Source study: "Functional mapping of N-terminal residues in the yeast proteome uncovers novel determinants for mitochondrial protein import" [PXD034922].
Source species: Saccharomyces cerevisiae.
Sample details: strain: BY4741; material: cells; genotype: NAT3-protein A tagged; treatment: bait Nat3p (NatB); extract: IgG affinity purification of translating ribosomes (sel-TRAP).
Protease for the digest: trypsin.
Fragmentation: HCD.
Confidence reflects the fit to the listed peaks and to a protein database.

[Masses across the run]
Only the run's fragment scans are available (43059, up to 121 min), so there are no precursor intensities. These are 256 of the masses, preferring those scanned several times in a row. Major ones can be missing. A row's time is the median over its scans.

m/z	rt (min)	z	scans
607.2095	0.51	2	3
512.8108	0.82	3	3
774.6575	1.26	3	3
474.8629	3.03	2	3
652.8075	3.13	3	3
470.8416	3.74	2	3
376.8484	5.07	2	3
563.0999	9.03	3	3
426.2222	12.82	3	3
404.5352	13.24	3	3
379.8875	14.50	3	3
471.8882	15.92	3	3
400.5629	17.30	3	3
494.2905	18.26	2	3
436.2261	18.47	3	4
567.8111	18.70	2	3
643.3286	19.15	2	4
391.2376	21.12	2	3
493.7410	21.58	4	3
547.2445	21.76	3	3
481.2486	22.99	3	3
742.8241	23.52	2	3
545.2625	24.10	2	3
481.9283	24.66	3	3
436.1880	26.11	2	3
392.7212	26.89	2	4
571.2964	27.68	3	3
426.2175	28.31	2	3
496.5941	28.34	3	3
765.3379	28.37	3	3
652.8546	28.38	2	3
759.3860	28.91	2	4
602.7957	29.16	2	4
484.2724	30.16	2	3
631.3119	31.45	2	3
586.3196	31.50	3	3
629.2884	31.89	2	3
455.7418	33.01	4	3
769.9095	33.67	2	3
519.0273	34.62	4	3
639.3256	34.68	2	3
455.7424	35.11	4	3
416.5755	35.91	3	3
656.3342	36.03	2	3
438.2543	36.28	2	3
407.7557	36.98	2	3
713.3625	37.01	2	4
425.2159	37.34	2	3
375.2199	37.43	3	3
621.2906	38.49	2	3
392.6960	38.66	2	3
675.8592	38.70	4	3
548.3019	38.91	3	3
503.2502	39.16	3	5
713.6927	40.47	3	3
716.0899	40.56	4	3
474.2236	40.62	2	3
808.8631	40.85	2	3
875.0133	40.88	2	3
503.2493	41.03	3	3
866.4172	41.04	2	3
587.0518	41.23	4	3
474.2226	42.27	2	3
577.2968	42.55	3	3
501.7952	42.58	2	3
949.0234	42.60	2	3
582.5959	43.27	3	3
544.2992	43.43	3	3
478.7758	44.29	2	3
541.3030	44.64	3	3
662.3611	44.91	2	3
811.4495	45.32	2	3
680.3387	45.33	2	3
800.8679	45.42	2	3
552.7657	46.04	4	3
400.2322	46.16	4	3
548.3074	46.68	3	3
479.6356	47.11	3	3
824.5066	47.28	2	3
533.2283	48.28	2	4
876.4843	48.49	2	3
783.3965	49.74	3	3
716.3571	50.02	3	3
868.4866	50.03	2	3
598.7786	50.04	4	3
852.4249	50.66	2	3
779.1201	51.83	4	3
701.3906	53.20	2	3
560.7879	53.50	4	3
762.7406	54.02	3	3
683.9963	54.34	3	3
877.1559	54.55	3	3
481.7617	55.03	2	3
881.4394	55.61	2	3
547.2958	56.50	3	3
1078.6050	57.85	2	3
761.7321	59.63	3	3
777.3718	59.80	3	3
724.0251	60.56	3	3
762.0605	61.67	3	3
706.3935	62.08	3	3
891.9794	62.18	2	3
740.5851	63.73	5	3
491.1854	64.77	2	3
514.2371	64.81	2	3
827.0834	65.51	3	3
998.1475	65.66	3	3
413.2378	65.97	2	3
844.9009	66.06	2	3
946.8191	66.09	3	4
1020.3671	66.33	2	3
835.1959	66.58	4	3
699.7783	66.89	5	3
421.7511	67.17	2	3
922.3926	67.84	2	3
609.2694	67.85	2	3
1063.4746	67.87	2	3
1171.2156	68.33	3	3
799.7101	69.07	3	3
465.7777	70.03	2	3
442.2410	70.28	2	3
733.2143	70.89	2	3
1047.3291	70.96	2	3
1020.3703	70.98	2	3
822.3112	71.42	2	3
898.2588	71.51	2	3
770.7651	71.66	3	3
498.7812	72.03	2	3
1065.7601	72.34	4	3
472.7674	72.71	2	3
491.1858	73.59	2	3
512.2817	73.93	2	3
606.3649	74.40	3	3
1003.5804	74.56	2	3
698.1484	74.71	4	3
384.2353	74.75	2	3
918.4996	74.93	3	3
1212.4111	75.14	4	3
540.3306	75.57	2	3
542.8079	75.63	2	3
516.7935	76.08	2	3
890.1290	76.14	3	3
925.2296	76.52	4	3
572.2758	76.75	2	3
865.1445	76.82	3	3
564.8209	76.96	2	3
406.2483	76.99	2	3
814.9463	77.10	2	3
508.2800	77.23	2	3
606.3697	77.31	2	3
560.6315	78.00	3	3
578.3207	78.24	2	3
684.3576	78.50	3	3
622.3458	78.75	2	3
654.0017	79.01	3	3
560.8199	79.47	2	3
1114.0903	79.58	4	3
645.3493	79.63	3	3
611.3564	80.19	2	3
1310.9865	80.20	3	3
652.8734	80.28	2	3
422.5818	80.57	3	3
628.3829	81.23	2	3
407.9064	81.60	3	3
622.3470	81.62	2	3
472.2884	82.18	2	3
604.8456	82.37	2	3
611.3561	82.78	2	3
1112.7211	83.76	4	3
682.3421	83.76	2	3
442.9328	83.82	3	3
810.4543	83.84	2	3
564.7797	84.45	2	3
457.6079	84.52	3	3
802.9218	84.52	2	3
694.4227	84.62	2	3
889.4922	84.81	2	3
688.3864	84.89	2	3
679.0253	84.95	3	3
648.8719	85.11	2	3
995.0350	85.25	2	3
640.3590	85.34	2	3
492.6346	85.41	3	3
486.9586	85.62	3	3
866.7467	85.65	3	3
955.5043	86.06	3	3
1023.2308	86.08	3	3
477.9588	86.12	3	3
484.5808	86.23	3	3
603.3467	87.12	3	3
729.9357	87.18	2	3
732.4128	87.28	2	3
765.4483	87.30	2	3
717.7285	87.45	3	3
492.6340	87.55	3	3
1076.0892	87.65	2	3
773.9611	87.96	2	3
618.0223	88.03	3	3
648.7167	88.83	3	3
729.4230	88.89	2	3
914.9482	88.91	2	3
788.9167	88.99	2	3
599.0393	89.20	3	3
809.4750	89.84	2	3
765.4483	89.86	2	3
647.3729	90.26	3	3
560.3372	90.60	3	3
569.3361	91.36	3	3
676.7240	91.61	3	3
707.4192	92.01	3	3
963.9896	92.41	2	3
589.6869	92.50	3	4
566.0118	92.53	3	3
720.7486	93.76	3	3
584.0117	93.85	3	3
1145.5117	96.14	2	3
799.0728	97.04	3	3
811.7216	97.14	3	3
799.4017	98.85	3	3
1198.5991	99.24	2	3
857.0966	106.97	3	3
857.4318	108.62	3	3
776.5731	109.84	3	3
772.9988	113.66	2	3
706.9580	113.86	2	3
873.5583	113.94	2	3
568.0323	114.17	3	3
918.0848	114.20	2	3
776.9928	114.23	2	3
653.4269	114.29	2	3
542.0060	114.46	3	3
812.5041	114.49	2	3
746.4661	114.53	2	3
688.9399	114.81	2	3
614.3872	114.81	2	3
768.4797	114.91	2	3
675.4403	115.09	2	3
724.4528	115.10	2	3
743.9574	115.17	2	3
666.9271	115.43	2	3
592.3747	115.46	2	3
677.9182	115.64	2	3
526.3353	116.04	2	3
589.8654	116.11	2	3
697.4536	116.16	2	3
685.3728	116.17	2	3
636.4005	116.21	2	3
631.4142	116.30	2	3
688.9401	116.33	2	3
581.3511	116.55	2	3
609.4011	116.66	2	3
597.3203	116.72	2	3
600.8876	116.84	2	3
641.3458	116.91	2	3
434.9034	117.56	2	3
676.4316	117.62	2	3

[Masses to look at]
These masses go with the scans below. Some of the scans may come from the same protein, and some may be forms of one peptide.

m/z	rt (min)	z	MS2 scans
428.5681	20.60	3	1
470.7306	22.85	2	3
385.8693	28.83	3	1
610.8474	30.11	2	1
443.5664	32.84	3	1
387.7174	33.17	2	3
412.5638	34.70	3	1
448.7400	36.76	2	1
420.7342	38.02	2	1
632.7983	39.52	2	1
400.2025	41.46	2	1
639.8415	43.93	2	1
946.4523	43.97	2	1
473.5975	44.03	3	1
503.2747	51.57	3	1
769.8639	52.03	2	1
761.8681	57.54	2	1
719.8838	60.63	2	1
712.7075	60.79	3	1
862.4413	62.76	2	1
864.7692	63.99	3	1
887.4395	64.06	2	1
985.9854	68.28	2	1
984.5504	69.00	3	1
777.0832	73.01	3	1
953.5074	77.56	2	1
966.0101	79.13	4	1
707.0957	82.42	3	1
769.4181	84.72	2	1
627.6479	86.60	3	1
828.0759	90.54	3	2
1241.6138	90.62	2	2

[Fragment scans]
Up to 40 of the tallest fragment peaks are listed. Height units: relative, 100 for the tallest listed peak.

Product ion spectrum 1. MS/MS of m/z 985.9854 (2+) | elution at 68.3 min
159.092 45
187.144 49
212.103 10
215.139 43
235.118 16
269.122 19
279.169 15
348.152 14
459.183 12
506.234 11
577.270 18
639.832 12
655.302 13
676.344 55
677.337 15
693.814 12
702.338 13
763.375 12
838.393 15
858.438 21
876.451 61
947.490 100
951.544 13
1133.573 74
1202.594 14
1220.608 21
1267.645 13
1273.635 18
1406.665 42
Fragment matches: y2 +LF = 279.169 | y8 = 838.393 | b5 = 506.234 | b6 +A = 577.270 | b7 +V = 676.344 | b8 +S = 763.375 | b9 +L = 876.451 | b10 +A = 947.490 | b11 +W = 1133.573 | b12 +S = 1220.608 | b14 +AD = 1406.665 | b9-H2O = 858.438 | b12-H2O = 1202.594 | b13-H2O = 1273.635 | int(TL-CO) = 187.144 | int(TL) = 215.139 | int(PH) = 235.118 | Imm-W = 159.092
Peptide call: AAEPHAVSLAWSADGQTLF
How sure: near certain
Protein: Small ribosomal subunit protein RACK1 (ASC1, P38011)

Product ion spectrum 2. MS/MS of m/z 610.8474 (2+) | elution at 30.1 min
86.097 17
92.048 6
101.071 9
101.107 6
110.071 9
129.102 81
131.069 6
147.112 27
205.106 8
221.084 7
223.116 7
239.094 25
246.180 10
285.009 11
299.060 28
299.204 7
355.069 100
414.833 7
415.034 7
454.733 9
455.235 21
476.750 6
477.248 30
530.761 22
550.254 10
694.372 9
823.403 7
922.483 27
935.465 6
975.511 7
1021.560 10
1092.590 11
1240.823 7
Fragment matches: y1 +K = 147.112 | y2 +V = 246.180 | y6 = 694.372 | y8 +VE = 922.483 | y9 +V = 1021.560 | y10 +A = 1092.590 | b3 +KAV = 299.204 | b9 = 975.511 | y1-H2O = 129.102 | a1 = 101.107
Peptide call: KAVVEFATEVK
How sure: near certain
Protein: Nucleolar protein 4 (NOP4, P37838)

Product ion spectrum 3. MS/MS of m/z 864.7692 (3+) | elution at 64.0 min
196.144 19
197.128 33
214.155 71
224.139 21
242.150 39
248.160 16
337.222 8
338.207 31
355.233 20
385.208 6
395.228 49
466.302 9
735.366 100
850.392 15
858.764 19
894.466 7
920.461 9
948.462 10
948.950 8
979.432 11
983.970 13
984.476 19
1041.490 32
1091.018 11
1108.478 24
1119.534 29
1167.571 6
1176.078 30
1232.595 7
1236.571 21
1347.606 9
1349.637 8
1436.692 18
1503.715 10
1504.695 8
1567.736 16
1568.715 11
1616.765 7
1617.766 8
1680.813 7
Fragment matches: y2 +TK = 248.160 | y3 +F = 395.228 | y6 +PNE = 735.366 | y7 +D = 850.392 | y8 +E = 979.432 | y9 +E = 1108.478 | y10 +K = 1236.571 | y11 +L = 1349.637 | y12 +S = 1436.692 | y13 +M = 1567.736 | y14 +L = 1680.813 | y16^2+ +NT = 948.462 | y17^2+ +A = 983.970 | y18^2+ +D = 1041.490 | y19^2+ +V = 1091.018 | y20^2+ +G = 1119.534 | y21^2+ +L = 1176.078 | b2 +QL = 242.150 | b3 +L = 355.233 | y21-NH3^2+ = 1167.571 | b2-H2O = 224.139 | b3-H2O = 337.222 | b3-NH3 = 338.207 | b9-H2O = 894.466 | b17-H2O^2+ = 920.461 | a2 = 214.155 | precursor-H2O^3+ = 858.764 | int(LGVD) = 385.208 | y17^2+ isotope = 984.476
Peptide call: QLLGVDANTLMSLKEEDPNEFTK
How sure: near certain
Protein: Replication factor A protein 1 (RFA1, P22336)

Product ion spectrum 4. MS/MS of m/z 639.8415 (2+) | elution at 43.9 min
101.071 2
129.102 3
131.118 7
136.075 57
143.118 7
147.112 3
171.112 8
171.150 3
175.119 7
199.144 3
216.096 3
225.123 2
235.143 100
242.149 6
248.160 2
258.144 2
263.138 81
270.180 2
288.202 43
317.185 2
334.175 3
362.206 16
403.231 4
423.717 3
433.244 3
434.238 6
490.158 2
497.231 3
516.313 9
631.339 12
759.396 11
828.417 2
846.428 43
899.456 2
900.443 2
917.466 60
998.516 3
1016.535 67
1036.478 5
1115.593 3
Fragment matches: y1 +R = 175.119 | y2 +L = 288.202 | y3 +D = 403.231 | y4 +I = 516.313 | y5 +D = 631.339 | y6 +Q = 759.396 | y7 +S = 846.428 | y7^2+ = 423.717 | y8 +A = 917.466 | y9 +V = 1016.535 | y10 +V = 1115.593 | b2 +YV = 263.138 | b3 +V = 362.206 | b4 +A = 433.244 | y7-H2O = 828.417 | y8-H2O = 899.456 | y8-NH3 = 900.443 | y9-H2O = 998.516 | a2 = 235.143 | int(VA-CO) = 143.118 | int(VA) = 171.112 | int(VV-CO) = 171.150 | int(VV) = 199.144 | int(SQ) = 216.096 | int(VAS) = 258.144 | int(VVA) = 270.180 | Imm-Q = 101.071 | Imm-Y = 136.075
Peptide call: YVVASQDIDLR
How sure: very likely
Protein: rRNA-processing protein UTP23 (UTP23, Q12339)

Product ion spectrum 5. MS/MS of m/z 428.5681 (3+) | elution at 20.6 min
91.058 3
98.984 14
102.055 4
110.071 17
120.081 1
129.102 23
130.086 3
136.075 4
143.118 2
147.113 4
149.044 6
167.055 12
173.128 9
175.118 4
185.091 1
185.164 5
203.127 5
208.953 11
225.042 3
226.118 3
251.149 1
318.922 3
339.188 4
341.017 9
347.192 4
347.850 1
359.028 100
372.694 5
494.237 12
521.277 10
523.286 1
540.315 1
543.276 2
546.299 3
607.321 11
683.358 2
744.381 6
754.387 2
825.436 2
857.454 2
Fragment matches: y1 +R = 175.118 | y4 +SMT = 494.237 | y5 +L = 607.321 | y6 +H = 744.381 | y6^2+ = 372.694 | y9^2+ +PSL = 521.277 | b5 = 540.315 | b6^2+ +H = 339.188 | b2-NH3 = 226.118 | b5-NH3 = 523.286 | Imm-H = 110.071
Peptide call: KNPSLHLSMTR
How sure: near certain
Protein: Nucleolar protein 4 (NOP4, P37838)

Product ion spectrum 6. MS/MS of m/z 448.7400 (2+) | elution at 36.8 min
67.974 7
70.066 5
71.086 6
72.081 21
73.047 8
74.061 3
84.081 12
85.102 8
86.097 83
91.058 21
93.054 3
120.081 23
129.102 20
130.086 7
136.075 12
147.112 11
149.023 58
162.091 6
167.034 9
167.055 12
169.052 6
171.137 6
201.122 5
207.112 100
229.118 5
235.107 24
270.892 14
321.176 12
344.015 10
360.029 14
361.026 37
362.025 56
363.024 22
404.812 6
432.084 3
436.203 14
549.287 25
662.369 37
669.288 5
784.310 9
Fragment matches: y1 +K = 147.112 | y3 +SS = 321.176 | y4 +D = 436.203 | y5 +L = 549.287 | y6 +I = 662.369 | b2 +SF = 235.107 | y1-H2O = 129.102 | y1-NH3 = 130.086 | a2 = 207.112 | int(LD-CO) = 201.122 | int(LD) = 229.118 | Imm-K-NH3 = 84.081 | Imm-L/I = 86.097 | Imm-F = 120.081
Peptide call: SFILDSSK
How sure: near certain
Protein: Malate dehydrogenase, peroxisomal (MDH3, P32419)

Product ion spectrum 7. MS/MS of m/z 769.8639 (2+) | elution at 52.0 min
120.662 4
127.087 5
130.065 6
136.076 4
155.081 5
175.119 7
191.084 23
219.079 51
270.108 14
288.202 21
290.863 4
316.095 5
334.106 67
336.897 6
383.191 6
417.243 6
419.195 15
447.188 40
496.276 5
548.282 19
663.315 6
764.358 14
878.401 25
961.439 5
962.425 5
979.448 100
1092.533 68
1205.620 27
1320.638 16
Fragment matches: y1 +R = 175.119 | y2 +I = 288.202 | y3 +E = 417.243 | y4 +M = 548.282 | y5 +D = 663.315 | y6 +T = 764.358 | y7 +N = 878.401 | y8 +T = 979.448 | y9 +L = 1092.533 | y10 +L = 1205.620 | y11 +D = 1320.638 | b2 +M(ox)A = 219.079 | b3 +D = 334.106 | b4 +L = 447.188 | y8-H2O = 961.439 | y8-NH3 = 962.425 | b2-CH4SO = 155.081 | b3-CH4SO = 270.108 | b3-H2O = 316.095 | b4-CH4SO = 383.191 | b5-CH4SO = 496.276 | a2 = 191.084 | a4 = 419.195
Peptide call: M(ox)ADLLTNTDMEIR
How sure: near certain
Protein: Nucleolar protein 4 (NOP4, P37838)

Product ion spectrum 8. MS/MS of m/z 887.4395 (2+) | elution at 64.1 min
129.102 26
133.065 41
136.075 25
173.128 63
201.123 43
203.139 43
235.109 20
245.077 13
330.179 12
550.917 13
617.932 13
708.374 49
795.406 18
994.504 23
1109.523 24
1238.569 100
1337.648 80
Fragment matches: y2 +LA = 203.139 | b6 = 708.374 | b7 +S = 795.406 | b9 +AQ = 994.504 | b10 +D = 1109.523 | b11 +E = 1238.569 | b12 +V = 1337.648 | int(LS-CO) = 173.128 | int(LS) = 201.123 | int(FS) = 235.109 | int(DE) = 245.077 | Imm-Y = 136.075
Peptide call: KAMYTLSAQDEVFSLA
How sure: very likely
Protein: Small ribosomal subunit protein RACK1 (ASC1, P38011)

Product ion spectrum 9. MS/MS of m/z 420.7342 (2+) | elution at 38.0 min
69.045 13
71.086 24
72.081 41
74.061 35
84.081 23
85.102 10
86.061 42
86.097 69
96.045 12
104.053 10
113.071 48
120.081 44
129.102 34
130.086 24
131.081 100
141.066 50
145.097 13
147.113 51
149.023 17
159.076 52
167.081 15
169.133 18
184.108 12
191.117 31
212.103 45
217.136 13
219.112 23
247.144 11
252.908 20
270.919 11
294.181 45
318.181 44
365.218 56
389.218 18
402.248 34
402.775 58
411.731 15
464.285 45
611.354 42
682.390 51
Fragment matches: y1 +K = 147.113 | y2 +F = 294.181 | y3 +A = 365.218 | y4 +V = 464.285 | y5 +F = 611.354 | y6 +A = 682.390 | b2 +GT = 159.076 | y1-H2O = 129.102 | y1-NH3 = 130.086 | b2-H2O = 141.066 | b3-H2O = 212.103 | a2 = 131.081 | precursor-H2O^2+ = 411.731 | int(AF-CO) = 191.117 | int(AF) = 219.112 | int(FV) = 247.144 | int(AFV) = 318.181 | int(AFVA) = 389.218 | Imm-V = 72.081 | Imm-T = 74.061 | Imm-K-NH3 = 84.081 | Imm-F = 120.081
Peptide call: GTAFVAFK
How sure: near certain
Protein: Nucleolar protein 4 (NOP4, P37838)

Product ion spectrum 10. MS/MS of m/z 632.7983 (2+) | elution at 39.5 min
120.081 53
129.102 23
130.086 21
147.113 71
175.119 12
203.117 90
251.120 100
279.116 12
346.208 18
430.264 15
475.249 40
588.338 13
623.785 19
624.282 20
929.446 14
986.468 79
Fragment matches: y1 +K = 147.113 | y3 +AQ = 346.208 | y4 +E = 475.249 | y5 +I = 588.338 | y8 +PDE = 929.446 | y9 +G = 986.468 | b2 +FM = 279.116 | y1-H2O = 129.102 | y1-NH3 = 130.086 | a2 = 251.120 | precursor-H2O^2+ = 623.785 | precursor-NH3^2+ = 624.282 | Imm-F = 120.081
Peptide call: FMGPDEIEAQK
How sure: near certain
Protein: Nucleolar protein 4 (NOP4, P37838)

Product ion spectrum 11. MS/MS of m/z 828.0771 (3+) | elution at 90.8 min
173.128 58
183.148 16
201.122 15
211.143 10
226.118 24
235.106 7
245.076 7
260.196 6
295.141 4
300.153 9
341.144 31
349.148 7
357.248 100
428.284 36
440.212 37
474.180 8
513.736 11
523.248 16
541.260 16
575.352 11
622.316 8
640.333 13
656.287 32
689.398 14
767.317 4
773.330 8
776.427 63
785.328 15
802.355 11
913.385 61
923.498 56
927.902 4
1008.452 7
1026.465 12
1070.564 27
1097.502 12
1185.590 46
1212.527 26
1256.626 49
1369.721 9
Fragment matches: y2 +IK = 260.196 | y3 +P = 357.248 | y4 +A = 428.284 | y5 +F = 575.352 | y6 +N = 689.398 | y7 +S = 776.427 | y8 +F = 923.498 | y9 +F = 1070.564 | y10 +D = 1185.590 | y11 +A = 1256.626 | y12 +L = 1369.721 | b2 +SI = 201.122 | b5 +PQD = 541.260 | b6 +V = 640.333 | b5-H2O = 523.248 | b6-H2O = 622.316 | a2 = 173.128 | int(IP-CO) = 183.148 | int(IP) = 211.143 | int(PQ) = 226.118 | int(FS) = 235.106 | int(DE) = 245.076 | int(FF) = 295.141 | int(LAD) = 300.153 | int(PQD) = 341.144 | int(FSN) = 349.148 | int(PQDV) = 440.212 | int(TDEQ) = 474.180 | int(PQDVTD) = 656.287
Peptide call: SIPQDVTDEQLADFFSNFAPIK
How sure: near certain
Protein: Nucleolar protein 4 (NOP4, P37838)

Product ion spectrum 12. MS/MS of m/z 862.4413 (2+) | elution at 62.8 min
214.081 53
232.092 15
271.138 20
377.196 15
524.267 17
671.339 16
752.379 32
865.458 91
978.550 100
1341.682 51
Fragment matches: y3 +TEK = 377.196 | y4 +F = 524.267 | y6 +VE = 752.379 | y7 +I = 865.458 | y8 +I = 978.550 | b3 +SSG = 232.092 | b3-H2O = 214.081
Peptide call: SSGASENLIIVEFTEK
How sure: very likely
Protein: Nucleolar complex protein 4 (NOC4, Q06512)

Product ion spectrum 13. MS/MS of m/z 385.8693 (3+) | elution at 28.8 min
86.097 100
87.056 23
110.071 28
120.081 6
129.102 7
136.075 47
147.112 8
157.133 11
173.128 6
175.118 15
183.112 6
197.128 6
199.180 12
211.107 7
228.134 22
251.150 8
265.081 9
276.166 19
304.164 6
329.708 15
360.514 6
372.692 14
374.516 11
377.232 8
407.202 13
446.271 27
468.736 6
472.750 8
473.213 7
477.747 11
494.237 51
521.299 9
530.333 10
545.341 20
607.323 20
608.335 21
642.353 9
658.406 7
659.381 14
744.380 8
Against scan 5, the neutral mass is about 128.10 Da lighter. Shared peaks include scan 5's y1, y4, y5, y6 and y6^2+.
Fragment matches: y1 +R = 175.118 | y2 +T = 276.166 | y3 +M = 407.202 | y4 +S = 494.237 | y5 +L = 607.323 | y5^2+ = 304.164 | y6 +H = 744.380 | y6^2+ = 372.692 | y8^2+ +SL = 472.750 | a1 = 87.056 | int(LH) = 251.150 | Imm-L/I = 86.097 | Imm-H = 110.071
Peptide call: NPSLHLSMTR
How sure: near certain
Protein: Nucleolar protein 4 (NOP4, P37838)

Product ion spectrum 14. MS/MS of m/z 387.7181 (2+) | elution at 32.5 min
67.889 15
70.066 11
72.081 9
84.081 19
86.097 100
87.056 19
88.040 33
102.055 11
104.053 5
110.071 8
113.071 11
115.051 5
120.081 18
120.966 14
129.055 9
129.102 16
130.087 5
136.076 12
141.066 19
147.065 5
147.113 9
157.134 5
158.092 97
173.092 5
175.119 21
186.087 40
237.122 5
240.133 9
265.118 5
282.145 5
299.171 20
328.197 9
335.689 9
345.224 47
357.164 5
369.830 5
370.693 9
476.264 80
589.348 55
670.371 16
Fragment matches: y1 +R = 175.119 | y3 +GL = 345.224 | y4 +M = 476.264 | y5 +L = 589.348 | b2 +NA = 186.087 | b3 +L = 299.171 | y3-NH3 = 328.197 | b3-NH3 = 282.145 | a1 = 87.056 | a2 = 158.092 | Imm-L/I = 86.097 | Imm-M = 104.053
Peptide call: NALMGLR
How sure: near certain
Protein: Nucleolar protein 4 (NOP4, P37838)

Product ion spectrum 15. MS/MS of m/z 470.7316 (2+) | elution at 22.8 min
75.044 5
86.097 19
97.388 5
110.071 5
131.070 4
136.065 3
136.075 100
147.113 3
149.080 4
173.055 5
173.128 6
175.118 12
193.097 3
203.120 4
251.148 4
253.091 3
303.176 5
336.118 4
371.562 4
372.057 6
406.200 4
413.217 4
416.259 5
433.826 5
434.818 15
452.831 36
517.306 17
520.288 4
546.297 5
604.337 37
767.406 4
Fragment matches: y1 +R = 175.118 | y2 +Q = 303.176 | y3 +L = 416.259 | y4 +T = 517.306 | y5 +S = 604.337 | y6 +Y = 767.406 | b2 +DG = 173.055 | b3 +Y = 336.118 | Imm-L/I = 86.097 | Imm-Y = 136.075
Peptide call: DGYSTLQR picked at isotope +1
How sure: near certain
Protein: Protein STU2 (STU2, P46675)

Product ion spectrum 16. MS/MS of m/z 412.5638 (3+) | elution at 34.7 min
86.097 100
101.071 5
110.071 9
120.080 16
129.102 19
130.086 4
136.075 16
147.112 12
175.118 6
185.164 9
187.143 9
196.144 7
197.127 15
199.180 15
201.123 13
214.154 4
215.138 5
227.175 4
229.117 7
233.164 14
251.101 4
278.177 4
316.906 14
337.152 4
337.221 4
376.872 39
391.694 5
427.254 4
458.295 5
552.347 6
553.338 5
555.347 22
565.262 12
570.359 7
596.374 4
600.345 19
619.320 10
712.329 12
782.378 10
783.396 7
Fragment matches: y1 +K = 147.112 | y5 = 619.320 | y6 +Y = 782.378 | y6^2+ = 391.694 | y1-H2O = 129.102 | y1-NH3 = 130.086 | b3-H2O = 337.221 | b5-NH3 = 600.345 | a1 = 101.071 | a2 = 214.154 | int(LL-CO) = 199.180 | int(LL) = 227.175 | int(YS) = 251.101 | Imm-L/I = 86.097 | Imm-H = 110.071 | Imm-F = 120.080 | Imm-Y = 136.075
Peptide call: QLLVYSHTFK
How sure: very likely
Protein: rRNA-processing protein UTP23 (UTP23, Q12339)

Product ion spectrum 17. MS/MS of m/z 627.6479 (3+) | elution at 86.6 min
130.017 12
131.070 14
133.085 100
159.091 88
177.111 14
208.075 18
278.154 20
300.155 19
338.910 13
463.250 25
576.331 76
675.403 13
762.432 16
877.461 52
Fragment matches: y4 = 463.250 | y5 +L = 576.331 | y6 +V = 675.403 | y7 +S = 762.432 | y8 +D = 877.461 | b3 +VEA = 300.155 | Imm-W = 159.091
Peptide call: VEALEEFWDSVLSQTK
How sure: very likely
Protein: Protein STU2 (STU2, P46675)

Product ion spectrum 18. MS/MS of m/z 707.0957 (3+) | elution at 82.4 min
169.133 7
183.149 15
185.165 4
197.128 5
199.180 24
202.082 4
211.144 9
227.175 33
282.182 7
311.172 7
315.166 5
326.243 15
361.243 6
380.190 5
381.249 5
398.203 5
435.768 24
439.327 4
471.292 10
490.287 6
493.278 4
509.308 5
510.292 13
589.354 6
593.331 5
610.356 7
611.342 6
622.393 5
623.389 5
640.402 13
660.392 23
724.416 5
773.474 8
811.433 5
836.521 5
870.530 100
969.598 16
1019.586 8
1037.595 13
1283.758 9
Fragment matches: y3 +TLK = 361.243 | y4 +E = 490.287 | y5 +V = 589.354 | y6 +A = 660.392 | y7 +I = 773.474 | y8 +P = 870.530 | y8^2+ = 435.768 | y9 +V = 969.598 | y12 +NSL = 1283.758 | b2 +IL = 227.175 | b3 +V = 326.243 | b4 +I = 439.327 | b6 +SN = 640.402 | b8 +PV = 836.521 | b10 +NS = 1037.595 | b6-H2O = 622.393 | b10-H2O = 1019.586 | a2 = 199.180 | int(PV-CO) = 169.133 | int(PI-CO) = 183.149 | int(PV) = 197.128 | int(SN) = 202.082 | int(PI) = 211.144 | int(PIA) = 282.182 | int(NPV) = 311.172 | int(ISN) = 315.166 | int(VPIA) = 381.249 | int(SNPV) = 398.203 | int(PIAVE) = 510.292 | int(PVNSLV) = 610.356 | int(PIAVET) = 611.342
Peptide call: ILVISNPVNSLVPIAVETLK
How sure: near certain
Protein: Malate dehydrogenase, peroxisomal (MDH3, P32419)

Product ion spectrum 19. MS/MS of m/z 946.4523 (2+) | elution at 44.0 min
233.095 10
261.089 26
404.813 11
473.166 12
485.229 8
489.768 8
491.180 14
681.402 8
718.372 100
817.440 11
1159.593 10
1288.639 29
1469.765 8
Fragment matches: y7 = 718.372 | y8 +V = 817.440 | y11 +NVE = 1159.593 | y12 +E = 1288.639 | b2 +ME = 261.089 | b4 +ET = 491.180 | b4-H2O = 473.166 | a2 = 233.095
Peptide call: MEETIENVEVPSSNVSK
How sure: very likely
Protein: Nucleolar protein 4 (NOP4, P37838)

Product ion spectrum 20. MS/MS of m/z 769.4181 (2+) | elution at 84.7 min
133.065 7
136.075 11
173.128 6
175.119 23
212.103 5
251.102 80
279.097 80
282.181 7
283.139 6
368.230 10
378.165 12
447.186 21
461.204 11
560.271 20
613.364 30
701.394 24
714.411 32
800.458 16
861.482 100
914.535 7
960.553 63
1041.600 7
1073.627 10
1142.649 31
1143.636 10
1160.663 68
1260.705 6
Fragment matches: y1 +R = 175.119 | y5 = 613.364 | y6 +T = 714.411 | y7 +F = 861.482 | y8 +V = 960.553 | y9 +L = 1073.627 | y10 +S = 1160.663 | b2 +DY = 279.097 | b3 +V = 378.165 | y10-H2O = 1142.649 | y10-NH3 = 1143.636 | b4-H2O = 447.186 | b5-H2O = 560.271 | a2 = 251.102 | Imm-Y = 136.075
Peptide call: DYVSLVFTPLLDR
How sure: near certain
Protein: Protein STU2 (STU2, P46675)

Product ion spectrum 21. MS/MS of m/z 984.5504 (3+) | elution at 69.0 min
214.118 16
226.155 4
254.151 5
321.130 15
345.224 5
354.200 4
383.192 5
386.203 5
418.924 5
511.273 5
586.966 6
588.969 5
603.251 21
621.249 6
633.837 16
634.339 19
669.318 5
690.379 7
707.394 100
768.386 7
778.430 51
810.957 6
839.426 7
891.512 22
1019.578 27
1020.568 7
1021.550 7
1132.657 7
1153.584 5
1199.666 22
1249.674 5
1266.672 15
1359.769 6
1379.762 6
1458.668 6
Fragment matches: y3 +LGR = 345.224 | y7 = 707.394 | y7^2+ = 354.200 | y8 +A = 778.430 | y9 +L = 891.512 | y10 +Q = 1019.578 | y11 +L = 1132.657 | y24^2+ = 1199.666 | int(NV) = 214.118 | int(VPG) = 254.151 | int(PGVE) = 383.192 | int(TANV) = 386.203
Peptide call: ALRNVPGVETANVASLNLLQLAPGAHLGR
How sure: very likely
Protein: Large ribosomal subunit protein uL4A (RPL4A, P10664) (or a close relative)

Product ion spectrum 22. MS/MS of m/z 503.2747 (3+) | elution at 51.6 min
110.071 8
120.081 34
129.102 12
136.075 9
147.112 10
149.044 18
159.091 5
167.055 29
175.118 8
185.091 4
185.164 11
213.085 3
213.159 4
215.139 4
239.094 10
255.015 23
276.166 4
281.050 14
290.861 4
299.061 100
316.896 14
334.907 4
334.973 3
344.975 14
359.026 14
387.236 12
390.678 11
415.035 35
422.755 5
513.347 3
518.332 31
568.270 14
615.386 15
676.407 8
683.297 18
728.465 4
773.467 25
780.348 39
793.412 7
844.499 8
Fragment matches: y1 +R = 175.118 | y2 +T = 276.166 | y4 +YE = 568.270 | y5 +D = 683.297 | y6 +P = 780.348 | y6^2+ = 390.678 | b4 = 518.332 | b5 +P = 615.386 | b6 +L = 728.465 | b3-H2O = 387.236 | Imm-Y = 136.075
Peptide call: KLYIPLPDYETR
How sure: near certain
Protein: Probable 26S proteasome subunit YTA6 (YTA6, P40328)
Likely interfering peptide: FSTTLLAPYIRPK, 3+, precursor 502.96. Ions: y1 = 147.112 | y4 = 513.347 | y5 = 676.407 | y6 = 773.467 | y7 = 844.499

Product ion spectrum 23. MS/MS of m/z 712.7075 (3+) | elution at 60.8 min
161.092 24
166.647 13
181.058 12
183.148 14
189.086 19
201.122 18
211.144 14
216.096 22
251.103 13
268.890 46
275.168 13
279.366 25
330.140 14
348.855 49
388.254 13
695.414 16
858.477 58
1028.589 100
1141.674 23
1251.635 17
Fragment matches: y2 +QK = 275.168 | y3 +I = 388.254 | y6 +GHI = 695.414 | y7 +Y = 858.477 | y9 +GI = 1028.589 | y10 +L = 1141.674 | b2 +ST = 189.086 | a2 = 161.092 | int(SQ) = 216.096 | int(YS) = 251.103 | int(SQN) = 330.140
Peptide call: STSQNYSNLLGIYGHIIQK
How sure: very likely
Protein: Protein STU2 (STU2, P46675)

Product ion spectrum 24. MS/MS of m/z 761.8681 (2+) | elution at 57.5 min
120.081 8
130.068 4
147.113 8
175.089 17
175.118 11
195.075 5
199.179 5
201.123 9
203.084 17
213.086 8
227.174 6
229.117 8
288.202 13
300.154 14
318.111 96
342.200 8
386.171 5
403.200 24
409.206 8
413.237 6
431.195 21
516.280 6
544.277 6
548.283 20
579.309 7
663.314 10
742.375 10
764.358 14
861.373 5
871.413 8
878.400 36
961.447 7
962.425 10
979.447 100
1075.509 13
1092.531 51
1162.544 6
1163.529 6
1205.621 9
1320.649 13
Against scan 7, the neutral mass is about 15.99 Da lighter. Shared peaks include scan 7's y4, y5, y6, y7, y8, y9, y10 and y11. Moved by the same mass: scan 7's b2 to 203.084, b3 to 318.111, b4 to 431.195.
Fragment matches: y1 +R = 175.118 | y2 +I = 288.202 | y4 +ME = 548.283 | y5 +D = 663.314 | y6 +T = 764.358 | y7 +N = 878.400 | y8 +T = 979.447 | y9 +L = 1092.531 | y10 +L = 1205.621 | y11 +D = 1320.649 | b2 +MA = 203.084 | b3 +D = 318.111 | b4 +L = 431.195 | b5 +L = 544.277 | y7-NH3 = 861.373 | y8-NH3 = 962.425 | y9-NH3 = 1075.509 | a2 = 175.089 | a4 = 403.200 | a5 = 516.280 | int(LL-CO) = 199.179 | int(DL-CO) = 201.123 | int(LL) = 227.174 | int(DL) = 229.117 | int(ADL) = 300.154 | int(DLL) = 342.200 | int(ADLL) = 413.237
Peptide call: MADLLTNTDMEIR
How sure: near certain
Protein: Nucleolar protein 4 (NOP4, P37838)

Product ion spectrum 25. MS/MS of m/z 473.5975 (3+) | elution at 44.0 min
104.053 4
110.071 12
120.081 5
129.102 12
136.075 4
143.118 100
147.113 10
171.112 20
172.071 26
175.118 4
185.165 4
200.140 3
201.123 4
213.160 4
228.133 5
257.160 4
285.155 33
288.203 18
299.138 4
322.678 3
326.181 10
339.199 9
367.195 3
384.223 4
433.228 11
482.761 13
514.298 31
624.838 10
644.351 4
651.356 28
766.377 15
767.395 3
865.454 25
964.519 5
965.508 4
Fragment matches: y1 +R = 175.118 | y2 +L = 288.203 | y4 +PE = 514.298 | y5 +H = 651.356 | y5^2+ = 326.181 | y6 +D = 766.377 | y7 +V = 865.454 | y7^2+ = 433.228 | y8 +V = 964.519 | y8^2+ = 482.761 | y11^2+ +GNL = 624.838 | b2 +GL = 171.112 | b3 +G = 228.133 | a2 = 143.118 | a3 = 200.140 | int(GN) = 172.071 | int(LV-CO) = 185.165 | int(LV) = 213.160 | int(LGN) = 285.155 | int(GNLV) = 384.223 | Imm-H = 110.071
Peptide call: GLGNLVVDHPELR
How sure: near certain
Protein: Probable 26S proteasome subunit YTA6 (YTA6, P40328)

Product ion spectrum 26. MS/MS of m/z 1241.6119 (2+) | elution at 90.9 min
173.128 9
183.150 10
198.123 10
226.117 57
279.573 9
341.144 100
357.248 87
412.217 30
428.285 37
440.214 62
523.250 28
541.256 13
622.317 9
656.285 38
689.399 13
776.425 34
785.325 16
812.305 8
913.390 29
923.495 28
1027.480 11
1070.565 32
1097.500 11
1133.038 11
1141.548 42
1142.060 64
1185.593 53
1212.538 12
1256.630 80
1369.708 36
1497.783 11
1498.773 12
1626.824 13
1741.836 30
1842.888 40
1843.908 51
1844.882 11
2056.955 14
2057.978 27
The same neutral mass as scan 11, at another charge and at about the same time. The peaks in common include that scan's y4, y6, y7, y8, y9, y10, y11 and y12.
Fragment matches: y3 +PIK = 357.248 | y4 +A = 428.285 | y6 +NF = 689.399 | y7 +S = 776.425 | y8 +F = 923.495 | y9 +F = 1070.565 | y10 +D = 1185.593 | y11 +A = 1256.630 | y12 +L = 1369.708 | y13 +Q = 1497.783 | y14 +E = 1626.824 | y15 +D = 1741.836 | y16 +T = 1842.888 | y18 +DV = 2056.955 | y20^2+ +PQ = 1141.548 | b5 = 541.256 | y20-NH3^2+ = 1133.038 | b5-H2O = 523.250 | b6-H2O = 622.317 | a2 = 173.128 | int(PQ-CO) = 198.123 | int(PQ) = 226.117 | int(PQD) = 341.144 | int(PQDV) = 440.214 | int(PQDVTD) = 656.285 | y20^2+ isotope = 1142.060
Peptide call: SIPQDVTDEQLADFFSNFAPIK
How sure: near certain
Protein: Nucleolar protein 4 (NOP4, P37838)

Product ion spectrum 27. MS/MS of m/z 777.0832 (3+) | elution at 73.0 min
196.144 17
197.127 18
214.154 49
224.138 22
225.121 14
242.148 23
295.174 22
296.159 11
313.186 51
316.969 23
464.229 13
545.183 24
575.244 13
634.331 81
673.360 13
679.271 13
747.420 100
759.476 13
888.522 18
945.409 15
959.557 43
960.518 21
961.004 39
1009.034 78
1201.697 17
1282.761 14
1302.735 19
Fragment matches: y6 = 759.476 | y7 +E = 888.522 | y8 +A = 959.557 | y10 +EL = 1201.697 | y11 +T = 1302.735 | y16^2+ = 960.518 | y17^2+ +P = 1009.034 | b2 +QL = 242.148 | b3 +A = 313.186 | b2-H2O = 224.138 | b2-NH3 = 225.121 | b3-H2O = 295.174 | b3-NH3 = 296.159 | a2 = 214.154
Peptide call: QLAPPYDEITELAEFRPLVK
How sure: very likely
Protein: Vacuolar protein sorting-associated protein 17 (VPS17, P32913)

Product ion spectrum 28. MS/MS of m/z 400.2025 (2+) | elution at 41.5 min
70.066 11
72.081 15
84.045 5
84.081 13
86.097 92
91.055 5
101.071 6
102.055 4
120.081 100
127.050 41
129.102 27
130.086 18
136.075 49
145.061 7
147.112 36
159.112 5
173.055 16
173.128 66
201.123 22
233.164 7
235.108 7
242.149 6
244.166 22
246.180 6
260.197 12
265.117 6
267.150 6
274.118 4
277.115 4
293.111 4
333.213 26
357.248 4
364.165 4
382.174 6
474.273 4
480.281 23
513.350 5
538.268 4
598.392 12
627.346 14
Fragment matches: y1 +K = 147.112 | y2 +V = 246.180 | y3 +S = 333.213 | y4 +F = 480.281 | y5 +F = 627.346 | b2 +GD = 173.055 | y1-H2O = 129.102 | y1-NH3 = 130.086 | a2 = 145.061 | int(FFS-H2O) = 364.165 | int(FFS) = 382.174 | Imm-V = 72.081 | Imm-K-NH3 = 84.081 | Imm-F = 120.081
Peptide call: GDFFSVK
How sure: near certain
Protein: Replication factor A protein 1 (RFA1, P22336)

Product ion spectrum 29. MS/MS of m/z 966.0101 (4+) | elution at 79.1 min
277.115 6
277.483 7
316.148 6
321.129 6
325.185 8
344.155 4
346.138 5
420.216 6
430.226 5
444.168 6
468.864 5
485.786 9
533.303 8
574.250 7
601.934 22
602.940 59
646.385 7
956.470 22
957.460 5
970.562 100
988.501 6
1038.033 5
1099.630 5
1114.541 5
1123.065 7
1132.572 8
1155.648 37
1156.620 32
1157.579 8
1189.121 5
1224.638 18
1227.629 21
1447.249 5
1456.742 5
Fragment matches: y4 = 420.216 | y5 +L = 533.303 | y6 +L = 646.385 | y9 +PNL = 970.562 | y9^2+ = 485.786 | y11 +GQ = 1155.648 | b4 = 444.168 | b18^2+ = 988.501 | b19^2+ +V = 1038.033 | b21-H2O^2+ = 1123.065 | int(PNL) = 325.185 | int(SAGQ) = 344.155
Peptide call: (ac)-ASNEVLVLRGTLEGHNGWVTSLATSAGQPNLLLSASR
How sure: toss-up
Protein: Small ribosomal subunit protein RACK1 (ASC1, P38011), if the peptide is right

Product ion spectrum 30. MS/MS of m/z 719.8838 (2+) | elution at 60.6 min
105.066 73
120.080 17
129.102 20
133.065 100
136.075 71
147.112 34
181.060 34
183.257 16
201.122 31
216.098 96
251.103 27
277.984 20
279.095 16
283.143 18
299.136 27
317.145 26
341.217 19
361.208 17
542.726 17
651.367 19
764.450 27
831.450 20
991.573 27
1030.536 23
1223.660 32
Fragment matches: y1 +K = 147.112 | y5 = 651.367 | y6 +I = 764.450 | y8 +NL = 991.573 | y10 +TM = 1223.660 | b2 +SQ = 216.098 | b3 +T = 317.145 | y1-H2O = 129.102 | b3-H2O = 299.136 | int(NLI) = 341.217 | Imm-Y = 136.075
Peptide call: SQTMNLIVEIYK
How sure: near certain
Protein: Protein STU2 (STU2, P46675)

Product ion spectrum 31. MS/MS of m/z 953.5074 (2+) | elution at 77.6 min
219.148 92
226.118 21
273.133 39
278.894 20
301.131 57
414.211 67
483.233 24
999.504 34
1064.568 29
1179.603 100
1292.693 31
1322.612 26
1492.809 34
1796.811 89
Fragment matches: y9 = 1064.568 | y10 +N(deam) = 1179.603 | y11 +L = 1292.693 | y13 +SL = 1492.809 | b2 +NW = 301.131 | b3 +L = 414.211 | b4-H2O = 483.233 | a2 = 273.133
Peptide call: NWLSLLN(deam)GQLSLQQYK
How sure: very likely
Protein: Nucleolar complex protein 4 (NOC4, Q06512)

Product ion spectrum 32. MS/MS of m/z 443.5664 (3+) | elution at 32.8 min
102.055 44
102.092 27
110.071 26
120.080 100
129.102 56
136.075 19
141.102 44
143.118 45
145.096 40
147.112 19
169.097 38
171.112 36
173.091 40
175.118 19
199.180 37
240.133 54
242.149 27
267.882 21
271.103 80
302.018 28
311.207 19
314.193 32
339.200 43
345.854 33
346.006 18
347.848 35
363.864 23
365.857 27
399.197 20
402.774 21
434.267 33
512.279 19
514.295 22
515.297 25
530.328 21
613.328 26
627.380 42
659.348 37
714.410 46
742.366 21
Fragment matches: y2 +HD = 271.103 | y3 +K = 399.197 | y4 +L = 512.279 | y5 +T = 613.328 | y6 +E = 742.366 | b2 +PA = 169.097 | b3 +A = 240.133 | b4 +V = 339.200 | a2 = 141.102 | a4 = 311.207 | int(AAV) = 242.149 | Imm-E = 102.055 | Imm-H = 110.071 | Imm-F = 120.080
Peptide call: PAAVFTETLKHD
How sure: near certain
Protein: Large ribosomal subunit protein uL4A (RPL4A, P10664)

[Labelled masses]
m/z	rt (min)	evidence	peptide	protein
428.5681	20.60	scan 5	KNPSLHLSMTR	NOP4
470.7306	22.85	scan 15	DGYSTLQR picked at isotope +1	STU2
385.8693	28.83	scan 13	NPSLHLSMTR	NOP4
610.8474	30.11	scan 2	KAVVEFATEVK	NOP4
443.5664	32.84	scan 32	PAAVFTETLKHD	RPL4A
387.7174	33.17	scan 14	NALMGLR	NOP4
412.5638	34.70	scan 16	QLLVYSHTFK	UTP23
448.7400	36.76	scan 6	SFILDSSK	MDH3
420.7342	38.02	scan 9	GTAFVAFK	NOP4
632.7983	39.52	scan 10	FMGPDEIEAQK	NOP4
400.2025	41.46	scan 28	GDFFSVK	RFA1
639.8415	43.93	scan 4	YVVASQDIDLR	UTP23
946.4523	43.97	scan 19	MEETIENVEVPSSNVSK	NOP4
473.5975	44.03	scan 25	GLGNLVVDHPELR	YTA6
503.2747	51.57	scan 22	KLYIPLPDYETR	YTA6
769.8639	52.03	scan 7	M(ox)ADLLTNTDMEIR	NOP4
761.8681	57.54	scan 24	MADLLTNTDMEIR	NOP4
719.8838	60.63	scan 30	SQTMNLIVEIYK	STU2
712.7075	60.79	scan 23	STSQNYSNLLGIYGHIIQK	STU2
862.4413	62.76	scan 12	SSGASENLIIVEFTEK	NOC4
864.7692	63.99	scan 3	QLLGVDANTLMSLKEEDPNEFTK	RFA1
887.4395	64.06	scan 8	KAMYTLSAQDEVFSLA	ASC1
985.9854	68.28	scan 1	AAEPHAVSLAWSADGQTLF	ASC1
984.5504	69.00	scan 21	ALRNVPGVETANVASLNLLQLAPGAHLGR	RPL4A (or a close relative)
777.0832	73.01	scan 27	QLAPPYDEITELAEFRPLVK	VPS17
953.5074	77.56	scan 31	NWLSLLN(deam)GQLSLQQYK	NOC4
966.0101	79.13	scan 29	(ac)-ASNEVLVLRGTLEGHNGWVTSLATSAGQPNLLLSASR (uncertain)	ASC1, if the peptide is right
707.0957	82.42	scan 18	ILVISNPVNSLVPIAVETLK	MDH3
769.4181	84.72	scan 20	DYVSLVFTPLLDR	STU2
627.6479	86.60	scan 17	VEALEEFWDSVLSQTK	STU2
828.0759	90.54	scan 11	SIPQDVTDEQLADFFSNFAPIK	NOP4
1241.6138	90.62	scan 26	SIPQDVTDEQLADFFSNFAPIK	NOP4

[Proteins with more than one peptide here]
- Scans 1 and 8: 2 peptides of Small ribosomal subunit protein RACK1 (ASC1, P38011). These scans cover residues 229-244 and 284-302 of its 319 residues. Scan 29 may belong here too.
- Scans 2, 5, 7, 9, 10, 11, 13, 14, 19, 24 and 26: 9 peptides of Nucleolar protein 4 (NOP4, P37838). These scans cover residues 1-17, 32-53, 332-339, 428-440, 453-463, 484-494, 516-526 and 565-571 of its 685 residues.
- Scans 3 and 28: 2 peptides of Replication factor A protein 1 (RFA1, P22336). These scans cover residues 464-470 and 543-565 of its 621 residues.
- Scans 4 and 16: 2 peptides of rRNA-processing protein UTP23 (UTP23, Q12339). These scans cover residues 12-21 and 117-127 of its 254 residues.
- Scans 6 and 18: 2 peptides of Malate dehydrogenase, peroxisomal (MDH3, P32419). These scans cover residues 113-132 and 335-342 of its 343 residues.
- Scans 12 and 31: 2 peptides of Nucleolar complex protein 4 (NOC4, Q06512). These scans cover residues 168-183 and 260-275 of its 552 residues.
- Scans 15, 17, 20, 23 and 30: 5 peptides of Protein STU2 (STU2, P46675). These scans cover residues 201-212, 345-360, 364-382, 411-423 and 490-497 of its 888 residues.
- Scans 21 and 32: 2 peptides of Large ribosomal subunit protein uL4A (RPL4A, P10664). These scans cover residues 218-246 and 351-362 of its 362 residues. 1 of the peptides could also come from a close relative.
- Scans 22 and 25: 2 peptides of Probable 26S proteasome subunit YTA6 (YTA6, P40328). These scans cover residues 78-90 and 642-653 of its 754 residues.